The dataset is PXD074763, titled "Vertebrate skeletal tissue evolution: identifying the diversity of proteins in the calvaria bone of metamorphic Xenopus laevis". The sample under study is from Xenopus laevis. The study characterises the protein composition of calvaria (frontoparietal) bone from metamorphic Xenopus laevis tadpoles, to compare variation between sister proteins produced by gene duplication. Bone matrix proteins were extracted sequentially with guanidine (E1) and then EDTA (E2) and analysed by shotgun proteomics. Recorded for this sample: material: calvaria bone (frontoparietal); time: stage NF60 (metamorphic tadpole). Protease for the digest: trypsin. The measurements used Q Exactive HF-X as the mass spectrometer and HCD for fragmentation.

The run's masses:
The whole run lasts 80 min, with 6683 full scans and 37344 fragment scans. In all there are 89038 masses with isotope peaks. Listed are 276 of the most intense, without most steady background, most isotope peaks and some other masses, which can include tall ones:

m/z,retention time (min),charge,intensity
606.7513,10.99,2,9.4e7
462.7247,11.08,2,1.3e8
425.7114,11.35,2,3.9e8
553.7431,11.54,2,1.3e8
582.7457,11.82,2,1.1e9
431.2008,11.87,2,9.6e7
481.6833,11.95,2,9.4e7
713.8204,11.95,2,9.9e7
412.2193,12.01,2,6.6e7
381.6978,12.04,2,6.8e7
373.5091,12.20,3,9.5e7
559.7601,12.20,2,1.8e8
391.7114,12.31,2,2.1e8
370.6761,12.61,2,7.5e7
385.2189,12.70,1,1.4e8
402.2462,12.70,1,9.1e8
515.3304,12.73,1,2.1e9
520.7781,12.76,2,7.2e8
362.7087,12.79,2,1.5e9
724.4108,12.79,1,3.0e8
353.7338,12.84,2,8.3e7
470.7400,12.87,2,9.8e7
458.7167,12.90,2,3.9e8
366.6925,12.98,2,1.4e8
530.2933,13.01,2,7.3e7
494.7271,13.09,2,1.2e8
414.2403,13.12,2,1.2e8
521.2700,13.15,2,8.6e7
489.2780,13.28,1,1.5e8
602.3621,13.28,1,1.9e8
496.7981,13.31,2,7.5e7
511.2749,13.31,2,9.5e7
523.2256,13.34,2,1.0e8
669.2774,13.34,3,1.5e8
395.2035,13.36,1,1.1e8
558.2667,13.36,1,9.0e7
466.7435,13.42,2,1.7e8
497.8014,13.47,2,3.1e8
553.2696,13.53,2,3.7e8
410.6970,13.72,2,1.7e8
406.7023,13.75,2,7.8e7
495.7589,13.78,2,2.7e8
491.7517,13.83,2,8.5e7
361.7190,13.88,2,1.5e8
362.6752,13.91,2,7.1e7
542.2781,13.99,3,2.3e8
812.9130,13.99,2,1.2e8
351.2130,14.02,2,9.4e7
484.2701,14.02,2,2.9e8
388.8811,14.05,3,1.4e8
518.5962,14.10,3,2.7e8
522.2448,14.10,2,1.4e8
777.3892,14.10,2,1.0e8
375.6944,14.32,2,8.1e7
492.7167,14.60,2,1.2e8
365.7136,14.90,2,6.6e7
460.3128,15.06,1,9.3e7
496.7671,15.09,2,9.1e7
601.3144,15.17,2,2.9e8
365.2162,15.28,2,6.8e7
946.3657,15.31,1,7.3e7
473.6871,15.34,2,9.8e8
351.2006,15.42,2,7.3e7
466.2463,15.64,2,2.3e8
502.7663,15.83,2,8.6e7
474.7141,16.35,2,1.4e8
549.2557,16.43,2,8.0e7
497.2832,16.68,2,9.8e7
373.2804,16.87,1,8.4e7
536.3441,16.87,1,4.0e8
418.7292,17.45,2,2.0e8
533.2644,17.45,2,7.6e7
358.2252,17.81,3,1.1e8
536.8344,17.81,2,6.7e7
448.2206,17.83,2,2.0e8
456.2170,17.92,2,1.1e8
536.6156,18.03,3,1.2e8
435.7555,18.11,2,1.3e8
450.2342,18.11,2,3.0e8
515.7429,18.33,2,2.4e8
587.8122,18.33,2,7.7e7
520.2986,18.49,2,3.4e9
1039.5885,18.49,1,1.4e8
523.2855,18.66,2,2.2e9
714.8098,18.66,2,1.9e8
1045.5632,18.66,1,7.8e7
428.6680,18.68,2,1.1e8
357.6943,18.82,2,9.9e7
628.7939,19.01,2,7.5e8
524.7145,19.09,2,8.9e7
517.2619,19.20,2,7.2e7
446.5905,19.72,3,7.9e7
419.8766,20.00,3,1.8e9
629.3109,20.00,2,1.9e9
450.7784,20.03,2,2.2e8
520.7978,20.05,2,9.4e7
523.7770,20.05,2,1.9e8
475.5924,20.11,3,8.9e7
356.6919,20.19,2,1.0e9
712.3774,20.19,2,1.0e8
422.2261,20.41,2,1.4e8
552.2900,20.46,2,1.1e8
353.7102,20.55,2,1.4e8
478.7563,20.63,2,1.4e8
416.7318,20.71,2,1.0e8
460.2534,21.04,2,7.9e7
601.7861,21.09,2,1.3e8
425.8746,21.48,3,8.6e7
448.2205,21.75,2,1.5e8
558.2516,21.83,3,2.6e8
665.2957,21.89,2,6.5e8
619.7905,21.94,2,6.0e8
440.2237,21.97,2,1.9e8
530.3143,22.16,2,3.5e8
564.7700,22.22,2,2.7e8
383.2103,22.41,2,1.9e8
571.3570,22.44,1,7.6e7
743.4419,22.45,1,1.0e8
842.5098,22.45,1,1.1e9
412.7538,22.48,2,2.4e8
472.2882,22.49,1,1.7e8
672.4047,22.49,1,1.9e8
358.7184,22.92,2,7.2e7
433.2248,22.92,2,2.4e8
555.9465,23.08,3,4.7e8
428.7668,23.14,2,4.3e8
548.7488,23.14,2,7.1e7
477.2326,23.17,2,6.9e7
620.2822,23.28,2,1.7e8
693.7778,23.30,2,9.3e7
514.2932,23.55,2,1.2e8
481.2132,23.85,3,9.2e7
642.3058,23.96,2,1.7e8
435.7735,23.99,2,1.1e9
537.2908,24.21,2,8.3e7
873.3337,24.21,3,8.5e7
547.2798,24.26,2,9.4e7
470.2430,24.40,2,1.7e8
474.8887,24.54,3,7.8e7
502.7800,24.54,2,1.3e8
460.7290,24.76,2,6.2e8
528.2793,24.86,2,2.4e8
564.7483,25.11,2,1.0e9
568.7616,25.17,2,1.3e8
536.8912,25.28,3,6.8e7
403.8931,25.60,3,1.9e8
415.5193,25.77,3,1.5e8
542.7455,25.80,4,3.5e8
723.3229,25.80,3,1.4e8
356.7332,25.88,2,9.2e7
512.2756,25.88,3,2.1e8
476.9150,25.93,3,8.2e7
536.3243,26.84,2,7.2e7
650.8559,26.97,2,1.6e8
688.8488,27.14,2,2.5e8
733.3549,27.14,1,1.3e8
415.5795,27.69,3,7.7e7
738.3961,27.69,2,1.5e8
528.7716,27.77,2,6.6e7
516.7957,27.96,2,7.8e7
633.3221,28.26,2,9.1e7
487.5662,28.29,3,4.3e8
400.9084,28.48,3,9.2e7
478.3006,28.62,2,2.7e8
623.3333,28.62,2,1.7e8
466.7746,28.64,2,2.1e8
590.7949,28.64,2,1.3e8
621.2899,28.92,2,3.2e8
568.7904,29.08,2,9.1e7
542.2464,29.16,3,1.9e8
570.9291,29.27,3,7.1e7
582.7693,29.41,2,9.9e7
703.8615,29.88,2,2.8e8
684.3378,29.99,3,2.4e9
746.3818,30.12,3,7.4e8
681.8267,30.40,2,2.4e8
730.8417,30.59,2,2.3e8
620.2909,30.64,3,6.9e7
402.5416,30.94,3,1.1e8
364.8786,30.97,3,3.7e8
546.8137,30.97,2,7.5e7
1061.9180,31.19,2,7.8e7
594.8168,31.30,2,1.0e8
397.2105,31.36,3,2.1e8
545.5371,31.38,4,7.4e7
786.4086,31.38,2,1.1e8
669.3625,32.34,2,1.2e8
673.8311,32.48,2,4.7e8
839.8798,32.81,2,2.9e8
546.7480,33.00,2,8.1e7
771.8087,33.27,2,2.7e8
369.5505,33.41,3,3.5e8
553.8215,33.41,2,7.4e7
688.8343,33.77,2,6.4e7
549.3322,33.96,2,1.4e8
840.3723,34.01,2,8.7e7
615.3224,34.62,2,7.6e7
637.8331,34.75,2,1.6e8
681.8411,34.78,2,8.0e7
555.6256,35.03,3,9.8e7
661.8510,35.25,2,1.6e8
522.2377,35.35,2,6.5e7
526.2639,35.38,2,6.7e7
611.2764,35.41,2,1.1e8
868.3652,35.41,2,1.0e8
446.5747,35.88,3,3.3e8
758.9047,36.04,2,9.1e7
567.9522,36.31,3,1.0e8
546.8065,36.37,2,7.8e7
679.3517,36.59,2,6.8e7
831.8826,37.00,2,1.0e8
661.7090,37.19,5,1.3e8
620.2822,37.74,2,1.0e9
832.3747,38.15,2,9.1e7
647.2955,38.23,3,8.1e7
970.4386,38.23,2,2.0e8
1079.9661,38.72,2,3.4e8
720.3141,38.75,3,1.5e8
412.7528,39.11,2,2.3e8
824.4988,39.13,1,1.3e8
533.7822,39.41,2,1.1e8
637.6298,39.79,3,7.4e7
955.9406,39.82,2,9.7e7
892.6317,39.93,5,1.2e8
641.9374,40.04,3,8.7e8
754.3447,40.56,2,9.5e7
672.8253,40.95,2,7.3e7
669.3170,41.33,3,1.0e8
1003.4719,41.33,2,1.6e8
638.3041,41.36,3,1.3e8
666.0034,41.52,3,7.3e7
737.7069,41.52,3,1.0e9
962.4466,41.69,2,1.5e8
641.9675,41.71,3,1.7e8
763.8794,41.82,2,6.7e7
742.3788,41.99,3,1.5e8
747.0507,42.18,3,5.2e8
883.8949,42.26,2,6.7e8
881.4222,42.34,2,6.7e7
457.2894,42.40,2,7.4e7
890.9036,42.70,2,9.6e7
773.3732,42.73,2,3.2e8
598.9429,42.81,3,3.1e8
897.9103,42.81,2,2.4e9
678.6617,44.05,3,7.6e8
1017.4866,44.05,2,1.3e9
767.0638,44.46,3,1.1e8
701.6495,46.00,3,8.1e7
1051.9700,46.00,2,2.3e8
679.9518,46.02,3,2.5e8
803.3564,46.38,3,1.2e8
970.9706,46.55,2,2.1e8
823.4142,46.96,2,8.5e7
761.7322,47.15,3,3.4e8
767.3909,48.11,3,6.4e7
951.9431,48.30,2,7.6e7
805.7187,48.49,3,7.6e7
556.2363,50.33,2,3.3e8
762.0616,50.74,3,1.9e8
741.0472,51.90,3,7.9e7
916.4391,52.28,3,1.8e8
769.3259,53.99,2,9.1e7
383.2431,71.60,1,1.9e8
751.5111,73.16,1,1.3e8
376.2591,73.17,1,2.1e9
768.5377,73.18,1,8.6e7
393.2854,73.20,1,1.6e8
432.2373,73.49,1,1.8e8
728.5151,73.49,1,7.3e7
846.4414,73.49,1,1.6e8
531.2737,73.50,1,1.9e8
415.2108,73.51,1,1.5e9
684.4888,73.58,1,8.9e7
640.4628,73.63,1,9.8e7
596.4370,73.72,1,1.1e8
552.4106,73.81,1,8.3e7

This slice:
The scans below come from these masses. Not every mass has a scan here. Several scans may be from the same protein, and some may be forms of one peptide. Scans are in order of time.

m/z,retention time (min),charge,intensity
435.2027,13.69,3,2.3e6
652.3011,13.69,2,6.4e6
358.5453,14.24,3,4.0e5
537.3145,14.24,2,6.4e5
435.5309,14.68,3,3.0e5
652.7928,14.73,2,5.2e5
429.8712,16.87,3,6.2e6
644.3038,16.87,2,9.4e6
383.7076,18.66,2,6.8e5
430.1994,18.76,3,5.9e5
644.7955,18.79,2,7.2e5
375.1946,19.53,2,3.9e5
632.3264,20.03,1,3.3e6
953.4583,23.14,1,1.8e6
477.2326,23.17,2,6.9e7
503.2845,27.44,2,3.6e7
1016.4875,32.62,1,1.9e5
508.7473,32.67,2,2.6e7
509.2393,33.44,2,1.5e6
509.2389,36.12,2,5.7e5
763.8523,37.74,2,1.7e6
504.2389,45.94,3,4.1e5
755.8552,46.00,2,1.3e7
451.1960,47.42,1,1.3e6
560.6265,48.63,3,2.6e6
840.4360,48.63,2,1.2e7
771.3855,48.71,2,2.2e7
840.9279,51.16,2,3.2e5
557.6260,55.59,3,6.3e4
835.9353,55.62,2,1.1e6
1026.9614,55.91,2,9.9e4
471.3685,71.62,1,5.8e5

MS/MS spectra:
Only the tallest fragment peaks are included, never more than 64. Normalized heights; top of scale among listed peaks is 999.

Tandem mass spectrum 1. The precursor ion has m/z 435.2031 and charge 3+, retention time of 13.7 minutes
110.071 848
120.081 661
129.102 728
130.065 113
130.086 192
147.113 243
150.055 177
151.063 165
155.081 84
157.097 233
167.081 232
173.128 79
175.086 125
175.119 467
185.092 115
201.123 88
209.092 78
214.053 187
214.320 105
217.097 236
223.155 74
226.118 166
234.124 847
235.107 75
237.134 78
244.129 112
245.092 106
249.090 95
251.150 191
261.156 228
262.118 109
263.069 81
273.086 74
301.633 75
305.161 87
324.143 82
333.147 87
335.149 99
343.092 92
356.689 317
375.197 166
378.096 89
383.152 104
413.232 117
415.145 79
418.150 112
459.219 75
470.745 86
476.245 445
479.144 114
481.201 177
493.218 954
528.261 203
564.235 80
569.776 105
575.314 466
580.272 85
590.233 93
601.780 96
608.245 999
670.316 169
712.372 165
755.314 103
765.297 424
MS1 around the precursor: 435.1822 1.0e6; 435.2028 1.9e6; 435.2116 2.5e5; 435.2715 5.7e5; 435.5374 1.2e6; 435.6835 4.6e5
Peak identities: 147.113 -> y1; 261.156 -> y2; 375.197 -> y3; 476.245 -> y4; 575.314 -> y5; 712.372 -> y6; 356.689 -> y6++; 413.232 -> y7++; 470.745 -> y8++; 528.261 -> y9++; 601.780 -> y10++; 249.090 -> b2; 479.144 -> b4; 129.102 -> y1-H2O; 130.086 -> y1-NH3; 244.129 -> y2-NH3; 459.219 -> y4-NH3; 569.776 -> y10-CH4SO++; 185.092 -> b2-CH4SO; 415.145 -> b4-CH4SO; 378.096 -> int. M[Oxidation]DD; 481.201 -> int. DDLH; 110.071 -> imm(H)
Candidate sequences: {"TM[Oxidation]DDLHVTNNK": "very high"}
Source protein: Lumican (lum.S, A0A974DB16)

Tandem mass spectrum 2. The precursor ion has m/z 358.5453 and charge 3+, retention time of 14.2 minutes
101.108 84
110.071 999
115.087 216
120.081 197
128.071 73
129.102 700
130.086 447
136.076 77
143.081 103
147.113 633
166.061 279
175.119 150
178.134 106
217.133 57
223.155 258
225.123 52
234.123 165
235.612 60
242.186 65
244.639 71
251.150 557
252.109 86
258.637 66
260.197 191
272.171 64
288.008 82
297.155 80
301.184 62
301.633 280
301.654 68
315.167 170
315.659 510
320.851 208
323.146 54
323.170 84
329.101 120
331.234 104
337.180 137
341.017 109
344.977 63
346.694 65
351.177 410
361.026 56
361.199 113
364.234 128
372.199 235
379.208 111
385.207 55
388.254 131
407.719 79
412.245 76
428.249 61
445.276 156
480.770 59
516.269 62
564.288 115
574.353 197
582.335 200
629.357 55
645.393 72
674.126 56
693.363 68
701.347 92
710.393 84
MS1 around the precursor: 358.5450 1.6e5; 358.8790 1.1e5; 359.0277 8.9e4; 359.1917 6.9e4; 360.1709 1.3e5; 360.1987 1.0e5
Peak identities: 147.113 -> y1; 260.197 -> y2; 331.234 -> y3; 445.276 -> y4; 582.335 -> y5; 710.393 -> y6; 412.245 -> y7++; 480.770 -> y8++; 320.851 -> y8+++; 251.150 -> b2; 364.234 -> b3; 629.357 -> b5; 372.199 -> b6++; 407.719 -> b7++; 129.102 -> y1-H2O; 130.086 -> y1-NH3; 242.186 -> y2-H2O; 428.249 -> y4-NH3; 693.363 -> y6-NH3; 223.155 -> a2; 252.109 -> int. HN; 323.146 -> int. HNA; 379.208 -> int. HLQ; 516.269 -> int. HLQH; 101.108 -> imm(K); 110.071 -> imm(H)
Candidate sequences: {"IHLQHNALK": "very high"}
Source protein: Lumican (lum.S, A0A974DB16)

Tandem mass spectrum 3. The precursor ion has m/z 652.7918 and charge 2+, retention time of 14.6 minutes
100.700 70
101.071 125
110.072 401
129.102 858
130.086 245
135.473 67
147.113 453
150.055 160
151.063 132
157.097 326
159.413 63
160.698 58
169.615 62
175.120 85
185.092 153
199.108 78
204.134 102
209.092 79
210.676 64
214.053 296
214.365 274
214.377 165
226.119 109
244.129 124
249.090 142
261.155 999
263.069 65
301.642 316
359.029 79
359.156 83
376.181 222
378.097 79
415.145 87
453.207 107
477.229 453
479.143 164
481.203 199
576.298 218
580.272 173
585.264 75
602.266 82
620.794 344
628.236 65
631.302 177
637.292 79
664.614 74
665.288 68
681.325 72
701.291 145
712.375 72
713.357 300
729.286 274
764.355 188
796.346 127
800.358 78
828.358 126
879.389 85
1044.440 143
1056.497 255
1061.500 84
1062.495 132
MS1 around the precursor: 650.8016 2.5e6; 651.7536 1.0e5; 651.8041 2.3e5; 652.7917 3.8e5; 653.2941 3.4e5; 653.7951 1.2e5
Relative to scan 1, this peptide measures about 0.98 Da heavier. Recurring here: scan 1's b2, b4, y1 and y2. Shifted by that mass, divided by the ion's charge: scan 1's y3 to 376.181, y4 to 477.229, y5 to 576.298, y6 to 713.357, y10++ to 602.266.
Peak identities: 147.113 -> y1; 261.155 -> y2; 376.181 -> y3; 477.229 -> y4; 576.298 -> y5; 713.357 -> y6; 1056.497 -> y9; 602.266 -> y10++; 249.090 -> b2; 479.143 -> b4; 729.286 -> b6; 828.358 -> b7; 129.102 -> y1-H2O; 130.086 -> y1-NH3; 244.129 -> y2-NH3; 359.156 -> y3-NH3; 185.092 -> b2-CH4SO; 415.145 -> b4-CH4SO; 665.288 -> b6-CH4SO; 764.355 -> b7-CH4SO; 701.291 -> a6; 800.358 -> a7; 620.794 -> prec-CH4SO++; 263.069 -> int. M[Oxidation]D; 378.097 -> int. M[Oxidation]DD; 453.207 -> int. HVTN[Deamidated]; 481.203 -> int. DDLH; 110.072 -> imm(H)
Candidate sequences: {"TM[Oxidation]DDLHVTN[Deamidated]NK": "very high"}
Source protein: Lumican (lum.S, A0A974DB16)

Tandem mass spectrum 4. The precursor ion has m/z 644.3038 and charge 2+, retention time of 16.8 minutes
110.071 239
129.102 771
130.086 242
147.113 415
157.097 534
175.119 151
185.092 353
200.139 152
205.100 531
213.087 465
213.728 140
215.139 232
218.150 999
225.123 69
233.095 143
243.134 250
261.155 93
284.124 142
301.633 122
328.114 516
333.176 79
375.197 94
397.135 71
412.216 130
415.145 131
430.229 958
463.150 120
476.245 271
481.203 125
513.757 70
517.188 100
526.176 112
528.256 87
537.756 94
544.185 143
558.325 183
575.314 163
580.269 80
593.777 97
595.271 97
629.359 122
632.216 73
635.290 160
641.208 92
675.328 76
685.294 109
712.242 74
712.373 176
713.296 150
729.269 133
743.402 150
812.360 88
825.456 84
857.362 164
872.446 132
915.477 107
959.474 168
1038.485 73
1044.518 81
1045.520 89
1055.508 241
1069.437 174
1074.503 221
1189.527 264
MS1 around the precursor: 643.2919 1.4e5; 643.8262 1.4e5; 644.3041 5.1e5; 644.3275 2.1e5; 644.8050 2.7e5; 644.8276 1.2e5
Against scan 1, the neutral mass is about 15.99 Da lighter. The peaks in common include scan 1's y1, y2, y3, y4, y5, y6 and y9++. Shifted by that mass, divided by the ion's charge: that scan's b2 to 233.095, b4 to 463.150, y10++ to 593.777.
Peak identities: 147.113 -> y1; 261.155 -> y2; 375.197 -> y3; 476.245 -> y4; 575.314 -> y5; 712.373 -> y6; 825.456 -> y7; 1055.508 -> y9; 528.256 -> y9++; 593.777 -> y10++; 233.095 -> b2; 463.150 -> b4; 713.296 -> b6; 812.360 -> b7; 129.102 -> y1-H2O; 130.086 -> y1-NH3; 1038.485 -> y9-NH3; 205.100 -> a2; 685.294 -> a6; 635.290 -> prec-H2O++; 481.203 -> int. DDLH; 110.071 -> imm(H)
Candidate sequences: {"TMDDLHVTNNK": "very high"}
Source protein: Lumican (lum.S, A0A974DB16)

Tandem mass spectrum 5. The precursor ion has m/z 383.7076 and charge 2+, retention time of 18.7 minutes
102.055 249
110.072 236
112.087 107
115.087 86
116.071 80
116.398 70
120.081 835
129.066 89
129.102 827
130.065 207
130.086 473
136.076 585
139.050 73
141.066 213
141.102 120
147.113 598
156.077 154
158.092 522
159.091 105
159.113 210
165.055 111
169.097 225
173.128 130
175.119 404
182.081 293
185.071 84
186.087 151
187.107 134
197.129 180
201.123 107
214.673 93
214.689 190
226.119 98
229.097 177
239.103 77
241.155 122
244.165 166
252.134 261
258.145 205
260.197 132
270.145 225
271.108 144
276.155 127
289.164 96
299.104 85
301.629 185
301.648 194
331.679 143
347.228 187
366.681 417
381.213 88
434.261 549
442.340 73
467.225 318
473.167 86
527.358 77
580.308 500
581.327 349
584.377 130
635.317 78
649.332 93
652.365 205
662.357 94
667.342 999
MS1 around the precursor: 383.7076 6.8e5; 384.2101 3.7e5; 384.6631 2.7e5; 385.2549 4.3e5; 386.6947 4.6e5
Peak identities: 147.113 -> y1; 260.197 -> y2; 347.228 -> y3; 434.261 -> y4; 581.327 -> y5; 652.365 -> y6; 186.087 -> b2; 129.102 -> y1-H2O; 130.086 -> y1-NH3; 158.092 -> a2; 120.081 -> imm(F)
Candidate sequences: {"NAFSSLK": "very high"}
Source protein: Lumican (lum.S, A0A974DB16)

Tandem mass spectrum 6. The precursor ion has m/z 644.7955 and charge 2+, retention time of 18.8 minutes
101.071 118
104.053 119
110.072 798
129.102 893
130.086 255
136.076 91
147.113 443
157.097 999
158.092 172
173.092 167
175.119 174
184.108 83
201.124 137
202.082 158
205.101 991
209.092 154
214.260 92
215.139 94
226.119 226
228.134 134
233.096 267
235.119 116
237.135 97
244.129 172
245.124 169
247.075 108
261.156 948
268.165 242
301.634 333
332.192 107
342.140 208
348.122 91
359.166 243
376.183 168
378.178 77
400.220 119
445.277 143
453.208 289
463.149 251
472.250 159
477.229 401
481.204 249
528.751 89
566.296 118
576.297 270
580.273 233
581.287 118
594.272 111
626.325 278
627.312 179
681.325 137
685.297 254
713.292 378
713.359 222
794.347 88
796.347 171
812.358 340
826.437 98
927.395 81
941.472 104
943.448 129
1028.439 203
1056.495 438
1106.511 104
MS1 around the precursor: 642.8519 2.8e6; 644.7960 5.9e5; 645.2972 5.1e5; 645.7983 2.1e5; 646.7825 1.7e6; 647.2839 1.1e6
Relative to scan 4, this peptide measures about 0.98 Da heavier. Shared peaks include scan 4's b2, b4, b6, b7, y1 and y2. Shifted by that mass: scan 4's y3 to 376.183, y4 to 477.229, y5 to 576.297, y6 to 713.359, y7 to 826.437.
Peak identities: 147.113 -> y1; 261.156 -> y2; 376.183 -> y3; 477.229 -> y4; 576.297 -> y5; 713.359 -> y6; 826.437 -> y7; 941.472 -> y8; 1056.495 -> y9; 528.751 -> y9++; 594.272 -> y10++; 233.096 -> b2; 348.122 -> b3; 463.149 -> b4; 713.292 -> b6; 812.358 -> b7; 1028.439 -> b9; 129.102 -> y1-H2O; 130.086 -> y1-NH3; 244.129 -> y2-NH3; 794.347 -> b7-H2O; 205.101 -> a2; 685.297 -> a6; 201.124 -> int. VT; 237.135 -> int. HV; 247.075 -> int. MD; 453.208 -> int. HVTN[Deamidated]; 481.204 -> int. DDLH; 104.053 -> imm(M); 110.072 -> imm(H)
Candidate sequences: {"TMDDLHVTN[Deamidated]NK": "very high"}
Source protein: Lumican (lum.S, A0A974DB16)

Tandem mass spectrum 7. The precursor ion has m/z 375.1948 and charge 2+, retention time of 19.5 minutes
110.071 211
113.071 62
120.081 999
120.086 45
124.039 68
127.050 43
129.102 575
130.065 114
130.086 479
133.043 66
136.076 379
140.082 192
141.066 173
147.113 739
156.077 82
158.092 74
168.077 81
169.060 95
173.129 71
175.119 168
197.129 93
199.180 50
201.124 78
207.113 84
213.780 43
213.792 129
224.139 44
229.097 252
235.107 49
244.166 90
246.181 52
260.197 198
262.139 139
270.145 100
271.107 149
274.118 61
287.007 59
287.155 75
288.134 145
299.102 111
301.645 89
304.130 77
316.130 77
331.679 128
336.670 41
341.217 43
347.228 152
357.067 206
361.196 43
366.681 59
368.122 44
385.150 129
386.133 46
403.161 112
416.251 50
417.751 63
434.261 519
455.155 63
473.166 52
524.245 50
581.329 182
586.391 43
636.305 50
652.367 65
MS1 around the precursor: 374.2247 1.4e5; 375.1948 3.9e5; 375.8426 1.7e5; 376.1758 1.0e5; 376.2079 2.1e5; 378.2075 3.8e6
Relative to scan 5, this peptide measures about 17.03 Da lighter. Recurring here: that scan's y1, y2, y3, y4, y5 and y6. Moved by the same mass: that scan's b2 to 169.060.
Peak identities: 147.113 -> y1; 260.197 -> y2; 347.228 -> y3; 434.261 -> y4; 581.329 -> y5; 652.367 -> y6; 169.060 -> b2; 316.130 -> b3; 403.161 -> b4; 129.102 -> y1-H2O; 130.086 -> y1-NH3; 416.251 -> y4-H2O; 299.102 -> b3-NH3; 385.150 -> b4-H2O; 386.133 -> b4-NH3; 473.166 -> b5-NH3; 141.066 -> a2; 288.134 -> a3; 366.681 -> prec-NH3++; 173.129 -> int. SL-CO; 201.124 -> int. SL; 207.113 -> int. FS-CO; 235.107 -> int. FS; 120.081 -> imm(F)
Candidate sequences: {"N[Ammonia-loss]AFSSLK": "high"}
Source protein: Lumican (lum.S, A0A974DB16)

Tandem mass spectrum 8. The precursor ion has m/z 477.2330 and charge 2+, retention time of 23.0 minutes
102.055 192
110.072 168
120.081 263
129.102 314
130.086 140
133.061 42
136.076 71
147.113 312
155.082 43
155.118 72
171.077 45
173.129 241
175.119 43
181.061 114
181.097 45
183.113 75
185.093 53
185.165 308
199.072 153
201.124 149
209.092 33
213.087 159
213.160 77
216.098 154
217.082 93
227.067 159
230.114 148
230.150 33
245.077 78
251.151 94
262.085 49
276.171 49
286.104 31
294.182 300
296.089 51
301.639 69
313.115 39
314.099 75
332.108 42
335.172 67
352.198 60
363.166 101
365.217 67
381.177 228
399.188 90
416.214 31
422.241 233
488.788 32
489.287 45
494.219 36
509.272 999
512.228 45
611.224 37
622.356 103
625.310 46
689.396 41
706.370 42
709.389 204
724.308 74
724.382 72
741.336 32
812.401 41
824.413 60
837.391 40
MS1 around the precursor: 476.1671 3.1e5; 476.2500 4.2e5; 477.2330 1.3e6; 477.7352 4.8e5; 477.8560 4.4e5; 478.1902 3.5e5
Peak identities: 147.113 -> y1; 294.182 -> y2; 365.217 -> y3; 422.241 -> y4; 509.272 -> y5; 622.356 -> y6; 709.389 -> y7; 824.413 -> y8; 245.077 -> b2; 332.108 -> b3; 129.102 -> y1-H2O; 130.086 -> y1-NH3; 276.171 -> y2-H2O; 227.067 -> b2-H2O; 314.099 -> b3-H2O; 102.055 -> a1; 217.082 -> a2; 173.129 -> int. SI-CO; 183.113 -> int. SI-H2O; 201.124 -> int. SI; 216.098 -> int. SGA; 363.166 -> int. SGAF; 120.081 -> imm(F)
Candidate sequences: {"EDSISGAFK": "very high"}
Source protein: Lumican (lum.S, A0A974DB16)

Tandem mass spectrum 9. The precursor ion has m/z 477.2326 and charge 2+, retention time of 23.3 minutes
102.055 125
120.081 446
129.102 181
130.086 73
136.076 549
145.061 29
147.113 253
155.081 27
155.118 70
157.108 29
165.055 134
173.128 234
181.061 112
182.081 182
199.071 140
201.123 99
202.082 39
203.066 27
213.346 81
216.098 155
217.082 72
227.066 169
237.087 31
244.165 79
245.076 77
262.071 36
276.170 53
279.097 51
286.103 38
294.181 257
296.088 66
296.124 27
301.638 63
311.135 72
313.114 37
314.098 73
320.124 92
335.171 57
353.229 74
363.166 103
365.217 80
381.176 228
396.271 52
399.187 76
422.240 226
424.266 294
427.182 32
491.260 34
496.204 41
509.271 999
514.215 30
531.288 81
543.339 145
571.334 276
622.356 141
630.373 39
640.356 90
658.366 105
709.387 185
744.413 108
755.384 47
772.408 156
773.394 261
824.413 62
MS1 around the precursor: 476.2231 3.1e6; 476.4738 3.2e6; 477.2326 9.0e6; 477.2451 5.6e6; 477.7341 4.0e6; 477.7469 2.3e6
The same precursor as scan 8 and at about the same time. Recurring here: that scan's y1, y2, y3, y4, y5, y6, y7 and y8.
Peak identities: 147.113 -> y1; 294.181 -> y2; 365.217 -> y3; 422.240 -> y4; 509.271 -> y5; 622.356 -> y6; 709.387 -> y7; 824.413 -> y8; 245.076 -> b2; 129.102 -> y1-H2O; 130.086 -> y1-NH3; 276.170 -> y2-H2O; 491.260 -> y5-H2O; 227.066 -> b2-H2O; 314.098 -> b3-H2O; 427.182 -> b4-H2O; 514.215 -> b5-H2O; 102.055 -> a1; 217.082 -> a2; 145.061 -> int. SG; 173.128 -> int. SI-CO; 201.123 -> int. SI; 203.066 -> int. DS; 216.098 -> int. SGA; 363.166 -> int. SGAF; 120.081 -> imm(F)
Candidate sequences: {"EDSISGAFK": "very high"}
Source protein: Lumican (lum.S, A0A974DB16)

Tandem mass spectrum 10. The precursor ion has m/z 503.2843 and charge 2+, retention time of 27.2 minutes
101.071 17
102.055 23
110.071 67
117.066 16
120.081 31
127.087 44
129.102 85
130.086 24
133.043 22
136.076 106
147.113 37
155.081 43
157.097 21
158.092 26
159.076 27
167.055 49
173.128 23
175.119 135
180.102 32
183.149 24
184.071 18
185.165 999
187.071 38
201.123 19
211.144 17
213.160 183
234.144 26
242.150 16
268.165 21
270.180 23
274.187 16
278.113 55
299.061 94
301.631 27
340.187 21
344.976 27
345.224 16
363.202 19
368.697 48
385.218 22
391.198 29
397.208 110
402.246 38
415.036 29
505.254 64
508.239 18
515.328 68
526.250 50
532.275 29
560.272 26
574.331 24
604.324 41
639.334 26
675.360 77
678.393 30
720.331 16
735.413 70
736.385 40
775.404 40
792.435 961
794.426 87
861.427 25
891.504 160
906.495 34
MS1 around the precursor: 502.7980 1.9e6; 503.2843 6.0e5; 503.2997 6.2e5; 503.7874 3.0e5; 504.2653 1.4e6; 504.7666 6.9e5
Peak identities: 147.113 -> y1; 234.144 -> y2; 397.208 -> y3; 526.250 -> y4; 639.334 -> y5; 736.385 -> y6; 368.697 -> y6++; 906.495 -> y8; 213.160 -> b2; 270.180 -> b3; 129.102 -> y1-H2O; 130.086 -> y1-NH3; 508.239 -> y4-H2O; 775.404 -> y7-H2O; 185.165 -> a2; 268.165 -> int. IGP; 340.187 -> int. PLE; 102.055 -> imm(E); 136.076 -> imm(Y)
Candidate sequences: {"VIGPLEYSK": "very high"}
Source protein: Lumican (lum.S, A0A974DB16)

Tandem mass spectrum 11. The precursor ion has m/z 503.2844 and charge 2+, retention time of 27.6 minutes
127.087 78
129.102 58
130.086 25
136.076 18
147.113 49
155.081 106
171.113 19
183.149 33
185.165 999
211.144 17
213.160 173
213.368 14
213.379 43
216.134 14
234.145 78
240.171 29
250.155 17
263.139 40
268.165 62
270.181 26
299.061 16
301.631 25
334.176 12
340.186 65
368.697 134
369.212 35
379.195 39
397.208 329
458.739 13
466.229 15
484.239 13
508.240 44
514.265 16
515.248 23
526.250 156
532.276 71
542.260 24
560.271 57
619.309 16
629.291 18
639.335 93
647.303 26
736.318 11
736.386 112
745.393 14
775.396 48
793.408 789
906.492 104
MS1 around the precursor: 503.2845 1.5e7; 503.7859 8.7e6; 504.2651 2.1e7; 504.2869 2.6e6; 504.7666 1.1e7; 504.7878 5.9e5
Same precursor as scan 10 and at about the same time. Shared peaks include that scan's y1, y2, y3, y4, y5, y6, y6++ and y8.
Peak identities: 147.113 -> y1; 234.145 -> y2; 397.208 -> y3; 526.250 -> y4; 639.335 -> y5; 736.386 -> y6; 368.697 -> y6++; 793.408 -> y7; 906.492 -> y8; 213.160 -> b2; 270.181 -> b3; 129.102 -> y1-H2O; 130.086 -> y1-NH3; 216.134 -> y2-H2O; 379.195 -> y3-H2O; 508.240 -> y4-H2O; 775.396 -> y7-H2O; 185.165 -> a2; 127.087 -> int. GP-CO; 155.081 -> int. GP; 171.113 -> int. IG; 183.149 -> int. PL-CO; 211.144 -> int. PL; 268.165 -> int. IGP; 340.186 -> int. PLE; 136.076 -> imm(Y)
Candidate sequences: {"VIGPLEYSK": "very high"}
Source protein: Lumican (lum.S, A0A974DB16)

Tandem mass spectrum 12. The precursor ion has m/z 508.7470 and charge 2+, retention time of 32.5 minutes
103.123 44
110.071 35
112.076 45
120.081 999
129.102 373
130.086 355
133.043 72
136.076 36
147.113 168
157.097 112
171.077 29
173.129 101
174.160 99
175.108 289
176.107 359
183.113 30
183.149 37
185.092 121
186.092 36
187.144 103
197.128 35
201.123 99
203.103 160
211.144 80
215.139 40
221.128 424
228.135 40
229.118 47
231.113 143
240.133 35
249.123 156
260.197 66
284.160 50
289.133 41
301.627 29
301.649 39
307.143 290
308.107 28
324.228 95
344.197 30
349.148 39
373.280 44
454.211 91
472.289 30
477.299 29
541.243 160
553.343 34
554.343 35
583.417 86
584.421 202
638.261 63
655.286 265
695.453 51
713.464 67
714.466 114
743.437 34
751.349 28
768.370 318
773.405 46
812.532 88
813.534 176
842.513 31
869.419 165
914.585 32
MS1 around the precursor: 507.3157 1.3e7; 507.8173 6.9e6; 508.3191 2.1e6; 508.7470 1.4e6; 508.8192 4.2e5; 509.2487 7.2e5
Peak identities: 147.113 -> y1; 307.143 -> y2; 454.211 -> y3; 541.243 -> y4; 655.286 -> y5; 768.370 -> y6; 869.419 -> y7; 249.123 -> b2; 129.102 -> y1-H2O; 130.086 -> y1-NH3; 289.133 -> y2-H2O; 638.261 -> y5-NH3; 751.349 -> y6-NH3; 231.113 -> b2-H2O; 344.197 -> b3-H2O; 221.128 -> a2; 187.144 -> int. TL-CO; 197.128 -> int. TL-H2O; 215.139 -> int. TL; 228.135 -> int. LN; 308.107 -> int. FC[Carbamidomethyl]; 349.148 -> int. NSF; 120.081 -> imm(F); 133.043 -> imm(C(cam))
Candidate sequences: {"FTLNSFC[Carbamidomethyl]K": "very high"}
Source protein: Lumican (lum.S, A0A974DB16)

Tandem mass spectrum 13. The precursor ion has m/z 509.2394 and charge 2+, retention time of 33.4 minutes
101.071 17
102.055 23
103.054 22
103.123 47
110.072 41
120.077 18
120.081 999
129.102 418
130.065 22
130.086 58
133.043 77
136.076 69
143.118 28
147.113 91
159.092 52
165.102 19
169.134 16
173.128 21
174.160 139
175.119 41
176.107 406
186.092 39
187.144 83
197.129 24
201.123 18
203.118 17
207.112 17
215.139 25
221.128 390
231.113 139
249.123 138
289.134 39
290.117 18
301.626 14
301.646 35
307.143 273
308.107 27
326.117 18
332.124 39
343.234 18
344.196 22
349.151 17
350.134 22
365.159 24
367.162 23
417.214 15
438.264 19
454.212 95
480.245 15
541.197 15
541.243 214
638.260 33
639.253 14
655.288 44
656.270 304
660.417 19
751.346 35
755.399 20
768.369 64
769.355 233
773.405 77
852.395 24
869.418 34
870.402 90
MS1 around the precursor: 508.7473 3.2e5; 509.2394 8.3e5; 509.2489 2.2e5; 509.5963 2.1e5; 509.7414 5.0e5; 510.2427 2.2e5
Relative to scan 12, the neutral mass is about 0.98 Da heavier. Shared peaks include that scan's b2, y1, y2, y3 and y4. Moved by the same mass: scan 12's y5 to 656.270, y6 to 769.355, y7 to 870.402.
Peak identities: 147.113 -> y1; 307.143 -> y2; 454.212 -> y3; 541.243 -> y4; 656.270 -> y5; 769.355 -> y6; 870.402 -> y7; 249.123 -> b2; 129.102 -> y1-H2O; 130.086 -> y1-NH3; 289.134 -> y2-H2O; 290.117 -> y2-NH3; 638.260 -> y5-H2O; 751.346 -> y6-H2O; 852.395 -> y7-H2O; 231.113 -> b2-H2O; 344.196 -> b3-H2O; 221.128 -> a2; 187.144 -> int. TL-CO; 197.129 -> int. TL-H2O; 215.139 -> int. TL; 308.107 -> int. FC[Carbamidomethyl]; 332.124 -> int. N[Deamidated]SF-H2O; 350.134 -> int. N[Deamidated]SF; 120.081 -> imm(F); 133.043 -> imm(C(cam))
Candidate sequences: {"FTLN[Deamidated]SFC[Carbamidomethyl]K": "very high"}
Source protein: Lumican (lum.S, A0A974DB16)

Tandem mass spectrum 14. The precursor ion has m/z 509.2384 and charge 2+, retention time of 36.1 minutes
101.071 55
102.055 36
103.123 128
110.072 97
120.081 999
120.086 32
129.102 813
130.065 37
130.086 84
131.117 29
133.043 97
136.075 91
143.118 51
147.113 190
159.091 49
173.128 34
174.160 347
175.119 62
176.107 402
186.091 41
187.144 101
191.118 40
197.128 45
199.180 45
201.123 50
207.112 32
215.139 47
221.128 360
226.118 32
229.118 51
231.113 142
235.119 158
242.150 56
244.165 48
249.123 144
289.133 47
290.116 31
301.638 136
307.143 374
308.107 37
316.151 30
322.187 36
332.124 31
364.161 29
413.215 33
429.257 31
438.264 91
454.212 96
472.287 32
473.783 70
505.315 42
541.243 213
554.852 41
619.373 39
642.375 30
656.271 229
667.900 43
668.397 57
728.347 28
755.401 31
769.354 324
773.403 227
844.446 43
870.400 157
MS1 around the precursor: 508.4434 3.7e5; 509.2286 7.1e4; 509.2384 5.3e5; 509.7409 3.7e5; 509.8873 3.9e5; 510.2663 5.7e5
The same precursor as scan 13, but 3 min later. Shared peaks include scan 13's b2, y1, y2, y3, y4, y5, y6 and y7.
Peak identities: 147.113 -> y1; 307.143 -> y2; 454.212 -> y3; 541.243 -> y4; 656.271 -> y5; 769.354 -> y6; 870.400 -> y7; 249.123 -> b2; 129.102 -> y1-H2O; 130.086 -> y1-NH3; 289.133 -> y2-H2O; 290.116 -> y2-NH3; 231.113 -> b2-H2O; 221.128 -> a2; 187.144 -> int. TL-CO; 197.128 -> int. TL-H2O; 201.123 -> int. LN[Deamidated]-CO; 215.139 -> int. TL; 229.118 -> int. LN[Deamidated]; 308.107 -> int. FC[Carbamidomethyl]; 316.151 -> int. LN[Deamidated]S; 120.081 -> imm(F); 133.043 -> imm(C(cam))
Candidate sequences: {"FTLN[Deamidated]SFC[Carbamidomethyl]K": "very high"}
Source protein: Lumican (lum.S, A0A974DB16)

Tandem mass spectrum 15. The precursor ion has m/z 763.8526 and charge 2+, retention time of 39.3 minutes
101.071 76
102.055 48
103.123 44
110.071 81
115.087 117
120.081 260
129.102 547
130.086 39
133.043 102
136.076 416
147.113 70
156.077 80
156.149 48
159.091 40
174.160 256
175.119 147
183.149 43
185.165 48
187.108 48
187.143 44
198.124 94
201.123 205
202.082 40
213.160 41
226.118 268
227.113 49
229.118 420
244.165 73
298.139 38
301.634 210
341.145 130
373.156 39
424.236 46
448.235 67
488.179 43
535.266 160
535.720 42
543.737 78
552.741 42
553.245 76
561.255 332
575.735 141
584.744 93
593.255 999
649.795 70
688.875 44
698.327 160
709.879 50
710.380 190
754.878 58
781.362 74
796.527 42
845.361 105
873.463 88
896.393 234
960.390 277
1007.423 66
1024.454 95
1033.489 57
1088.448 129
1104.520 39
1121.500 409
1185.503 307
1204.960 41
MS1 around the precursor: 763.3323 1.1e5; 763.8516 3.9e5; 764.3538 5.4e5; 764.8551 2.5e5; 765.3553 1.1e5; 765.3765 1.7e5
Peak identities: 175.119 -> y1; 448.235 -> y3; 535.266 -> y4; 698.327 -> y5; 845.361 -> y6; 960.390 -> y7; 1088.448 -> y8; 1185.503 -> y9; 593.255 -> y9++; 649.795 -> y10++; 229.118 -> b2; 781.362 -> y6-CH4SO; 896.393 -> y7-CH4SO; 1024.454 -> y8-CH4SO; 535.720 -> y8-H2O++; 1121.500 -> y9-CH4SO; 561.255 -> y9-CH4SO++; 584.744 -> y9-NH3++; 201.123 -> a2; 198.124 -> int. PQ-CO; 226.118 -> int. PQ; 341.145 -> int. PQD; 488.179 -> int. PQDM[Oxidation]; 101.071 -> imm(Q); 133.043 -> imm(C(cam)); 136.076 -> imm(Y)
Candidate sequences: {"IDLPQDM[Oxidation]YSC[Carbamidomethyl]LR": "very high"}
Source protein: Lumican (lum.S, A0A974DB16)

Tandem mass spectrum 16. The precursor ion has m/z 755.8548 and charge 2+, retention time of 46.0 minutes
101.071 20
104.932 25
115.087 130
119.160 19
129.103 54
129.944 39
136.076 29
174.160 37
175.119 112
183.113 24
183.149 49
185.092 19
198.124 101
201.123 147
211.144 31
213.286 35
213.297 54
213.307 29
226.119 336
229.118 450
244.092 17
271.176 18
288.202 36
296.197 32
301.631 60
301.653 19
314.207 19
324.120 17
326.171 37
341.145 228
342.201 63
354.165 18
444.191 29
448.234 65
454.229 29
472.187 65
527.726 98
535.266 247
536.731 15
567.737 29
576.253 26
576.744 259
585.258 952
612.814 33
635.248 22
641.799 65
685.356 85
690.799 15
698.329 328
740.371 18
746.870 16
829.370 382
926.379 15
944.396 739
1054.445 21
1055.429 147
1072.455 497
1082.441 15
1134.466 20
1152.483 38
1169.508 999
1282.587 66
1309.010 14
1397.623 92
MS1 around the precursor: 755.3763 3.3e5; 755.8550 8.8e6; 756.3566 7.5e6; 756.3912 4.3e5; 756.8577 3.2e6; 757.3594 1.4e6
Against scan 15, the neutral mass is about 16.00 Da lighter. Shared peaks include scan 15's b2, y1, y3, y4 and y5. Shifted by that mass, divided by the ion's charge: scan 15's y6 to 829.370, y7 to 944.396, y8 to 1072.455, y9 to 1169.508, y9++ to 585.258.
Peak identities: 175.119 -> y1; 288.202 -> y2; 448.234 -> y3; 535.266 -> y4; 698.329 -> y5; 829.370 -> y6; 944.396 -> y7; 1072.455 -> y8; 536.731 -> y8++; 1169.508 -> y9; 585.258 -> y9++; 1282.587 -> y10; 641.799 -> y10++; 1397.623 -> y11; 229.118 -> b2; 342.201 -> b3; 271.176 -> y2-NH3; 926.379 -> y7-H2O; 1054.445 -> y8-H2O; 1055.429 -> y8-NH3; 527.726 -> y8-H2O++; 1152.483 -> y9-NH3; 576.253 -> y9-H2O++; 576.744 -> y9-NH3++; 690.799 -> y11-NH3++; 201.123 -> a2; 314.207 -> a3; 183.149 -> int. LP-CO; 198.124 -> int. PQ-CO; 211.144 -> int. LP; 226.119 -> int. PQ; 244.092 -> int. QD; 326.171 -> int. DLP; 341.145 -> int. PQD; 454.229 -> int. DLPQ; 472.187 -> int. PQDM; 635.248 -> int. PQDMY; 101.071 -> imm(Q); 136.076 -> imm(Y)
Candidate sequences: {"IDLPQDMYSC[Carbamidomethyl]LR": "very high"}
Source protein: Lumican (lum.S, A0A974DB16)

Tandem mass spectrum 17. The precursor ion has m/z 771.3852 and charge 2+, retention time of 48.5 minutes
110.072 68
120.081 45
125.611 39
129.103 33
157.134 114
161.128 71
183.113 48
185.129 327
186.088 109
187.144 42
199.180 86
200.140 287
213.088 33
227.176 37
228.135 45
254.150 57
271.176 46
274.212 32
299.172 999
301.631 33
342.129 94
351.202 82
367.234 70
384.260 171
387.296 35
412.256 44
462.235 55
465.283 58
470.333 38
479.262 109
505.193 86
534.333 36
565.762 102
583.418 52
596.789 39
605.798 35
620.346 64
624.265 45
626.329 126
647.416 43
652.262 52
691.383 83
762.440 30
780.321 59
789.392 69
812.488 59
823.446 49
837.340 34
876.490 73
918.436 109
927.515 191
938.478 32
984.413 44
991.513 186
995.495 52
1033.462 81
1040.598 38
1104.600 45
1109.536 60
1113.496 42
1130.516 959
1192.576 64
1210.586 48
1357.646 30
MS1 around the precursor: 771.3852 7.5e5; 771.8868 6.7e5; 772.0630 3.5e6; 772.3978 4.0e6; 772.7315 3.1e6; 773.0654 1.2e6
Peak identities: 351.202 -> y3; 479.262 -> y4; 626.329 -> y5; 789.392 -> y6; 918.436 -> y7; 1033.462 -> y8; 1130.516 -> y9; 565.762 -> y9++; 1357.646 -> y11; 185.129 -> b2; 299.172 -> b3; 412.256 -> b4; 129.103 -> y1-H2O; 462.235 -> y4-NH3; 1113.496 -> y9-NH3; 157.134 -> a2; 271.176 -> a3; 384.260 -> a4; 186.088 -> int. AN; 200.140 -> int. NI-CO; 213.088 -> int. PD; 228.135 -> int. NI; 342.129 -> int. PDE; 505.193 -> int. PDEY; 652.262 -> int. PDEYF; 780.321 -> int. PDEYFQ; 120.081 -> imm(F)
Candidate sequences: {"IANIPDEYFQGFK": "very high"}
Source protein: Lumican (lum.S, A0A974DB16)

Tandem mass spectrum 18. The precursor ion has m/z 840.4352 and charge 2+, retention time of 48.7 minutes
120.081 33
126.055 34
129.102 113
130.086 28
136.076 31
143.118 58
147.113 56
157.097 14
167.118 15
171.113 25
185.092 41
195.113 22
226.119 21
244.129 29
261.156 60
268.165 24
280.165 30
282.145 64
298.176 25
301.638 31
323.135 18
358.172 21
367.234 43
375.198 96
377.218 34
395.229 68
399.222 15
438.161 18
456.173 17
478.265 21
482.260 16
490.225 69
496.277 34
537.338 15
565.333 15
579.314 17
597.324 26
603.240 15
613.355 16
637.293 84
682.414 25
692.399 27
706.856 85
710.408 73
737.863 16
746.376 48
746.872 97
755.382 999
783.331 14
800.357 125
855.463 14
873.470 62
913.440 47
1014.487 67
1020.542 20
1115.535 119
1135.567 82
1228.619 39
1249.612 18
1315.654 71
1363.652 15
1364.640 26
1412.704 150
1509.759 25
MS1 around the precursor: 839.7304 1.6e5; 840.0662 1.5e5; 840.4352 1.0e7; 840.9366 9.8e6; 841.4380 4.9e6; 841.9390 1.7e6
Peak identities: 147.113 -> y1; 261.156 -> y2; 375.198 -> y3; 490.225 -> y4; 637.293 -> y5; 800.357 -> y6; 913.440 -> y7; 1014.487 -> y8; 1115.535 -> y9; 1228.619 -> y10; 1315.654 -> y11; 1412.704 -> y12; 706.856 -> y12++; 1509.759 -> y13; 755.382 -> y13++; 171.113 -> b2; 268.165 -> b3; 565.333 -> b6; 129.102 -> y1-H2O; 130.086 -> y1-NH3; 244.129 -> y2-NH3; 358.172 -> y3-NH3; 783.331 -> y6-NH3; 746.376 -> y13-H2O++; 746.872 -> y13-NH3++; 143.118 -> a2; 537.338 -> a6; 157.097 -> int. PS-CO; 167.118 -> int. PP-CO; 185.092 -> int. PS; 195.113 -> int. PP; 280.165 -> int. PSI-H2O; 282.145 -> int. PPS; 298.176 -> int. PSI; 395.229 -> int. LPPS; 399.222 -> int. PSIT; 496.277 -> int. PPSIT; 597.324 -> int. PPSITT; 613.355 -> int. PSITTL; 120.081 -> imm(F); 136.076 -> imm(Y)
Candidate sequences: {"GLPPSITTLYFDNNK": "very high"}
Source protein: Lumican (lum.S, A0A974DB16)

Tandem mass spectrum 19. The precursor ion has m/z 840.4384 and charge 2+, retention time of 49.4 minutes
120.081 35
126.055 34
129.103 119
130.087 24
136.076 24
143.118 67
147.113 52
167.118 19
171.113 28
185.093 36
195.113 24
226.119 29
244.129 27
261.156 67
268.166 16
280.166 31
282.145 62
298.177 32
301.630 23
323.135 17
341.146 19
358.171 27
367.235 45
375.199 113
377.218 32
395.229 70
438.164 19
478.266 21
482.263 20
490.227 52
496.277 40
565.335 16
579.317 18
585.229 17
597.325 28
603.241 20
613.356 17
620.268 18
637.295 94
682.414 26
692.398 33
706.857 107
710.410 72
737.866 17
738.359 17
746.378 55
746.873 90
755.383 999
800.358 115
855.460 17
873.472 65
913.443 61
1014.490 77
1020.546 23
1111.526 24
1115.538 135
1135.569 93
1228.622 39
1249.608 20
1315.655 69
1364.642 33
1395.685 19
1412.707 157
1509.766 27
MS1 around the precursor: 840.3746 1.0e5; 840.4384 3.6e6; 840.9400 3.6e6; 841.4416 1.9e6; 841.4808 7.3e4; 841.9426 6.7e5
The same precursor as scan 18. The peaks in common include that scan's y8, y9, y10, y11, y12, y12++, y13 and y13++.
Peak identities: 147.113 -> y1; 261.156 -> y2; 375.199 -> y3; 490.227 -> y4; 637.295 -> y5; 800.358 -> y6; 913.443 -> y7; 1014.490 -> y8; 1115.538 -> y9; 1228.622 -> y10; 1315.655 -> y11; 1412.707 -> y12; 706.857 -> y12++; 1509.766 -> y13; 755.383 -> y13++; 171.113 -> b2; 268.166 -> b3; 565.335 -> b6; 129.103 -> y1-H2O; 130.087 -> y1-NH3; 244.129 -> y2-NH3; 358.171 -> y3-NH3; 620.268 -> y5-NH3; 1395.685 -> y12-NH3; 746.378 -> y13-H2O++; 746.873 -> y13-NH3++; 143.118 -> a2; 167.118 -> int. PP-CO; 185.093 -> int. PS; 195.113 -> int. PP; 280.166 -> int. PSI-H2O; 282.145 -> int. PPS; 298.177 -> int. PSI; 395.229 -> int. LPPS; 496.277 -> int. PPSIT; 597.325 -> int. PPSITT; 613.356 -> int. PSITTL; 120.081 -> imm(F); 136.076 -> imm(Y)
Candidate sequences: {"GLPPSITTLYFDNNK": "very high"}
Source protein: Lumican (lum.S, A0A974DB16)

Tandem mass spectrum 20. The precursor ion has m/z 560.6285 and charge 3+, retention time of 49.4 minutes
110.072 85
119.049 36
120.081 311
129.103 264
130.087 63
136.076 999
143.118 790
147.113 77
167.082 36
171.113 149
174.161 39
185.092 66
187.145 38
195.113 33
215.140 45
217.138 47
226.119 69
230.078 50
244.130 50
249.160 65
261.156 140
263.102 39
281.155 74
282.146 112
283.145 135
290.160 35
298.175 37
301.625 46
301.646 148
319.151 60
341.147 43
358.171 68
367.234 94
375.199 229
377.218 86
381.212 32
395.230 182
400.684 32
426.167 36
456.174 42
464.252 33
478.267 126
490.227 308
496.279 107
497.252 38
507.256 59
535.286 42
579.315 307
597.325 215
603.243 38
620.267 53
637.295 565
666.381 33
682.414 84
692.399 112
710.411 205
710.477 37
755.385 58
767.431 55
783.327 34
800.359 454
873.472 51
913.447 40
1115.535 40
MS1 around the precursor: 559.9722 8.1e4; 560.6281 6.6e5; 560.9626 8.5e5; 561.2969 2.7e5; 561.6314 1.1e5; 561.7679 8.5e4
The same neutral mass as scan 19, at another charge and at about the same time. Recurring here: scan 19's y2, y3, y4, y5, y6, y7, y9 and y13++.
Peak identities: 147.113 -> y1; 261.156 -> y2; 375.199 -> y3; 490.227 -> y4; 637.295 -> y5; 319.151 -> y5++; 800.359 -> y6; 400.684 -> y6++; 913.447 -> y7; 1115.535 -> y9; 755.385 -> y13++; 171.113 -> b2; 666.381 -> b7; 767.431 -> b8; 129.103 -> y1-H2O; 130.087 -> y1-NH3; 244.130 -> y2-NH3; 358.171 -> y3-NH3; 620.267 -> y5-NH3; 783.327 -> y6-NH3; 143.118 -> a2; 167.082 -> int. PS-H2O; 185.092 -> int. PS; 187.145 -> int. IT-CO; 195.113 -> int. PP; 215.140 -> int. IT; 230.078 -> int. DN; 263.102 -> int. FD; 282.146 -> int. PPS; 298.175 -> int. PSI; 395.230 -> int. LPPS; 426.167 -> int. YFD; 496.279 -> int. PPSIT; 597.325 -> int. PPSITT; 120.081 -> imm(F); 136.076 -> imm(Y)
Candidate sequences: {"GLPPSITTLYFDNNK": "very high"}
Source protein: Lumican (lum.S, A0A974DB16)

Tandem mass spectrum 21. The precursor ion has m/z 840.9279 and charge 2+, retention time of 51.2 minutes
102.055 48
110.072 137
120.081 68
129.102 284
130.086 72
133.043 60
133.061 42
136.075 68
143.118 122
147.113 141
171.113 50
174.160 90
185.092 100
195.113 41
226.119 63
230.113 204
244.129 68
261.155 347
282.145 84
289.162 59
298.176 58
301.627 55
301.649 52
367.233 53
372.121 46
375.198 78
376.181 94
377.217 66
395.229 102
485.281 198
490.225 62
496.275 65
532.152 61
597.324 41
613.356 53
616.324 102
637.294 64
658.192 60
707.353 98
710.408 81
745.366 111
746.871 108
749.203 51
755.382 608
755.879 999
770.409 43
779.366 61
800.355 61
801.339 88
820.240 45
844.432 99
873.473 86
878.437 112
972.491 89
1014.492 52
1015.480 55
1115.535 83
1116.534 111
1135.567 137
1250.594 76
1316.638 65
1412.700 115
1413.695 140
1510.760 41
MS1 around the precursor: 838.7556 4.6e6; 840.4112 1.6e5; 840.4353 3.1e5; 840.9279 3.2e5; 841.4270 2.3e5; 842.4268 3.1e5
Peak identities: -
Candidate sequences: none found

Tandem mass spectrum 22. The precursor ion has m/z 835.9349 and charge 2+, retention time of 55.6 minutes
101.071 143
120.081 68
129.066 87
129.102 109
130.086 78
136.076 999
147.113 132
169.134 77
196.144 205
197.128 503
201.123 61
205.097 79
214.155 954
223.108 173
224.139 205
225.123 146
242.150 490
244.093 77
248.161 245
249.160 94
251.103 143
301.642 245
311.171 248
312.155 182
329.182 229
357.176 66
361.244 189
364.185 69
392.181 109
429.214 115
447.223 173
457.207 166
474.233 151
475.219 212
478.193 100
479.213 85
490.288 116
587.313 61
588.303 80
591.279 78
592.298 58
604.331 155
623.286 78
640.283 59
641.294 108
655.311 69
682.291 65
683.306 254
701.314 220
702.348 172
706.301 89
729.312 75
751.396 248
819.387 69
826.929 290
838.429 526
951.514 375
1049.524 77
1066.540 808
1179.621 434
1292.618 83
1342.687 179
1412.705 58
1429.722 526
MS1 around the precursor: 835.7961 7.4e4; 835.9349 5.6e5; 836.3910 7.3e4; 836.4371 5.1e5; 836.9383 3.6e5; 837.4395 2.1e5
Peak identities: 147.113 -> y1; 248.161 -> y2; 361.244 -> y3; 490.288 -> y4; 604.331 -> y5; 751.396 -> y6; 838.429 -> y7; 951.514 -> y8; 1066.540 -> y9; 1179.621 -> y10; 1342.687 -> y11; 1429.722 -> y12; 242.150 -> b2; 329.182 -> b3; 129.102 -> y1-H2O; 130.086 -> y1-NH3; 1412.705 -> y12-NH3; 224.139 -> b2-H2O; 225.123 -> b2-NH3; 311.171 -> b3-H2O; 312.155 -> b3-NH3; 474.233 -> b4-H2O; 475.219 -> b4-NH3; 587.313 -> b5-H2O; 588.303 -> b5-NH3; 702.348 -> b6-H2O; 1049.524 -> b9-H2O; 1292.618 -> b11-H2O; 101.071 -> a1; 214.155 -> a2; 826.929 -> prec-H2O++; 201.123 -> int. LS; 223.108 -> int. SY-CO; 244.093 -> int. NE; 251.103 -> int. SY; 357.176 -> int. NEL; 364.185 -> int. LSY; 392.181 -> int. YLD; 478.193 -> int. SFNE; 479.213 -> int. SYLD; 120.081 -> imm(F); 136.076 -> imm(Y)
Candidate sequences: {"QLSYLDLSFNELTK": "very high"}
Source protein: Lumican (lum.S, A0A974DB16)

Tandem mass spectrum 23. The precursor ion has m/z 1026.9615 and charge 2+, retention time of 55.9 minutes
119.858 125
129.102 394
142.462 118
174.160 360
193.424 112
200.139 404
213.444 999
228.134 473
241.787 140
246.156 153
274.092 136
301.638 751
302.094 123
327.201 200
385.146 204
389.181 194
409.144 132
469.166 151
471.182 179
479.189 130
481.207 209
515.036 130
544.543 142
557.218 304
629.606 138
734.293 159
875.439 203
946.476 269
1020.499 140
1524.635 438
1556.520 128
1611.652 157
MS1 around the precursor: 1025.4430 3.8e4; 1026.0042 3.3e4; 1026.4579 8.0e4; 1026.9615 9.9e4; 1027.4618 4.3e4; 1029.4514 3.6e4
Peak identities: 246.156 -> y2; 734.293 -> y6; 1524.635 -> y12; 228.134 -> b2; 327.201 -> b3; 200.139 -> a2
Candidate sequences: {"NIVNSPWC[Carbamidomethyl]SLFDEEDAR picked at isotope +1": "high"}
Source protein: Multiple inositol polyphosphate phosphatase 1 (XELAEV_18036769mg, A0A974H9K1)

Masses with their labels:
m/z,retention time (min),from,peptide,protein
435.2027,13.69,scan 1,TM[Oxidation]DDLHVTNNK,lum.S
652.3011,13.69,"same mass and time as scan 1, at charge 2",TM[Oxidation]DDLHVTNNK,lum.S
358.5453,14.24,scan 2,IHLQHNALK,lum.S
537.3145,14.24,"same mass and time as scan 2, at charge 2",IHLQHNALK,lum.S
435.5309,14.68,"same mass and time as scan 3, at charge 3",TM[Oxidation]DDLHVTN[Deamidated]NK,lum.S
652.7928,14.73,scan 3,TM[Oxidation]DDLHVTN[Deamidated]NK,lum.S
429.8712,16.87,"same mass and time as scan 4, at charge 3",TMDDLHVTNNK,lum.S
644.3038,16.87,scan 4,TMDDLHVTNNK,lum.S
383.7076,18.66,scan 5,NAFSSLK,lum.S
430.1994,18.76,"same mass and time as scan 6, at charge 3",TMDDLHVTN[Deamidated]NK,lum.S
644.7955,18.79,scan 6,TMDDLHVTN[Deamidated]NK,lum.S
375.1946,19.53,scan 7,N[Ammonia-loss]AFSSLK,lum.S
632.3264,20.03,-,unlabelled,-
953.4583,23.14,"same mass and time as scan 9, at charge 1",EDSISGAFK,lum.S
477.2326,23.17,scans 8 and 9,EDSISGAFK,lum.S
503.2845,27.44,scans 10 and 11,VIGPLEYSK,lum.S
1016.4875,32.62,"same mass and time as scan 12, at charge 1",FTLNSFC[Carbamidomethyl]K,lum.S
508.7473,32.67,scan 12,FTLNSFC[Carbamidomethyl]K,lum.S
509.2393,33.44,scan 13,FTLN[Deamidated]SFC[Carbamidomethyl]K,lum.S
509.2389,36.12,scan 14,FTLN[Deamidated]SFC[Carbamidomethyl]K,lum.S
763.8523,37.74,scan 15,IDLPQDM[Oxidation]YSC[Carbamidomethyl]LR,lum.S
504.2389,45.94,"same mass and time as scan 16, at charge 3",IDLPQDMYSC[Carbamidomethyl]LR,lum.S
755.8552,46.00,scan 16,IDLPQDMYSC[Carbamidomethyl]LR,lum.S
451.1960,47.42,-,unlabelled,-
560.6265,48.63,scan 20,GLPPSITTLYFDNNK,lum.S
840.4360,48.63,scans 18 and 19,GLPPSITTLYFDNNK,lum.S
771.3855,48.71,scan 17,IANIPDEYFQGFK,lum.S
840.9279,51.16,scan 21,unlabelled,-
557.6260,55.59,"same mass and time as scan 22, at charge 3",QLSYLDLSFNELTK,lum.S
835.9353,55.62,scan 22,QLSYLDLSFNELTK,lum.S
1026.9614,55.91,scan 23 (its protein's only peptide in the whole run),NIVNSPWC[Carbamidomethyl]SLFDEEDAR picked at isotope +1,Multiple inositol polyphosphate phosphatase 1 (A0A974H9K1) (rests on one peptide)
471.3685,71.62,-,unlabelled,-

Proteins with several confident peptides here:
- Scans 1, 2, 3, 4, 5, 6, 7, 8, 9, 10, 11, 12, 13, 14, 15, 16, 17, 18, 19, 20 and 22: 10 peptides of Lumican (lum.S, A0A974DB16). These scans cover residues 123-129, 151-161, 179-196, 200-213, 217-244, 304-320 and 334-345 of its 353 residues.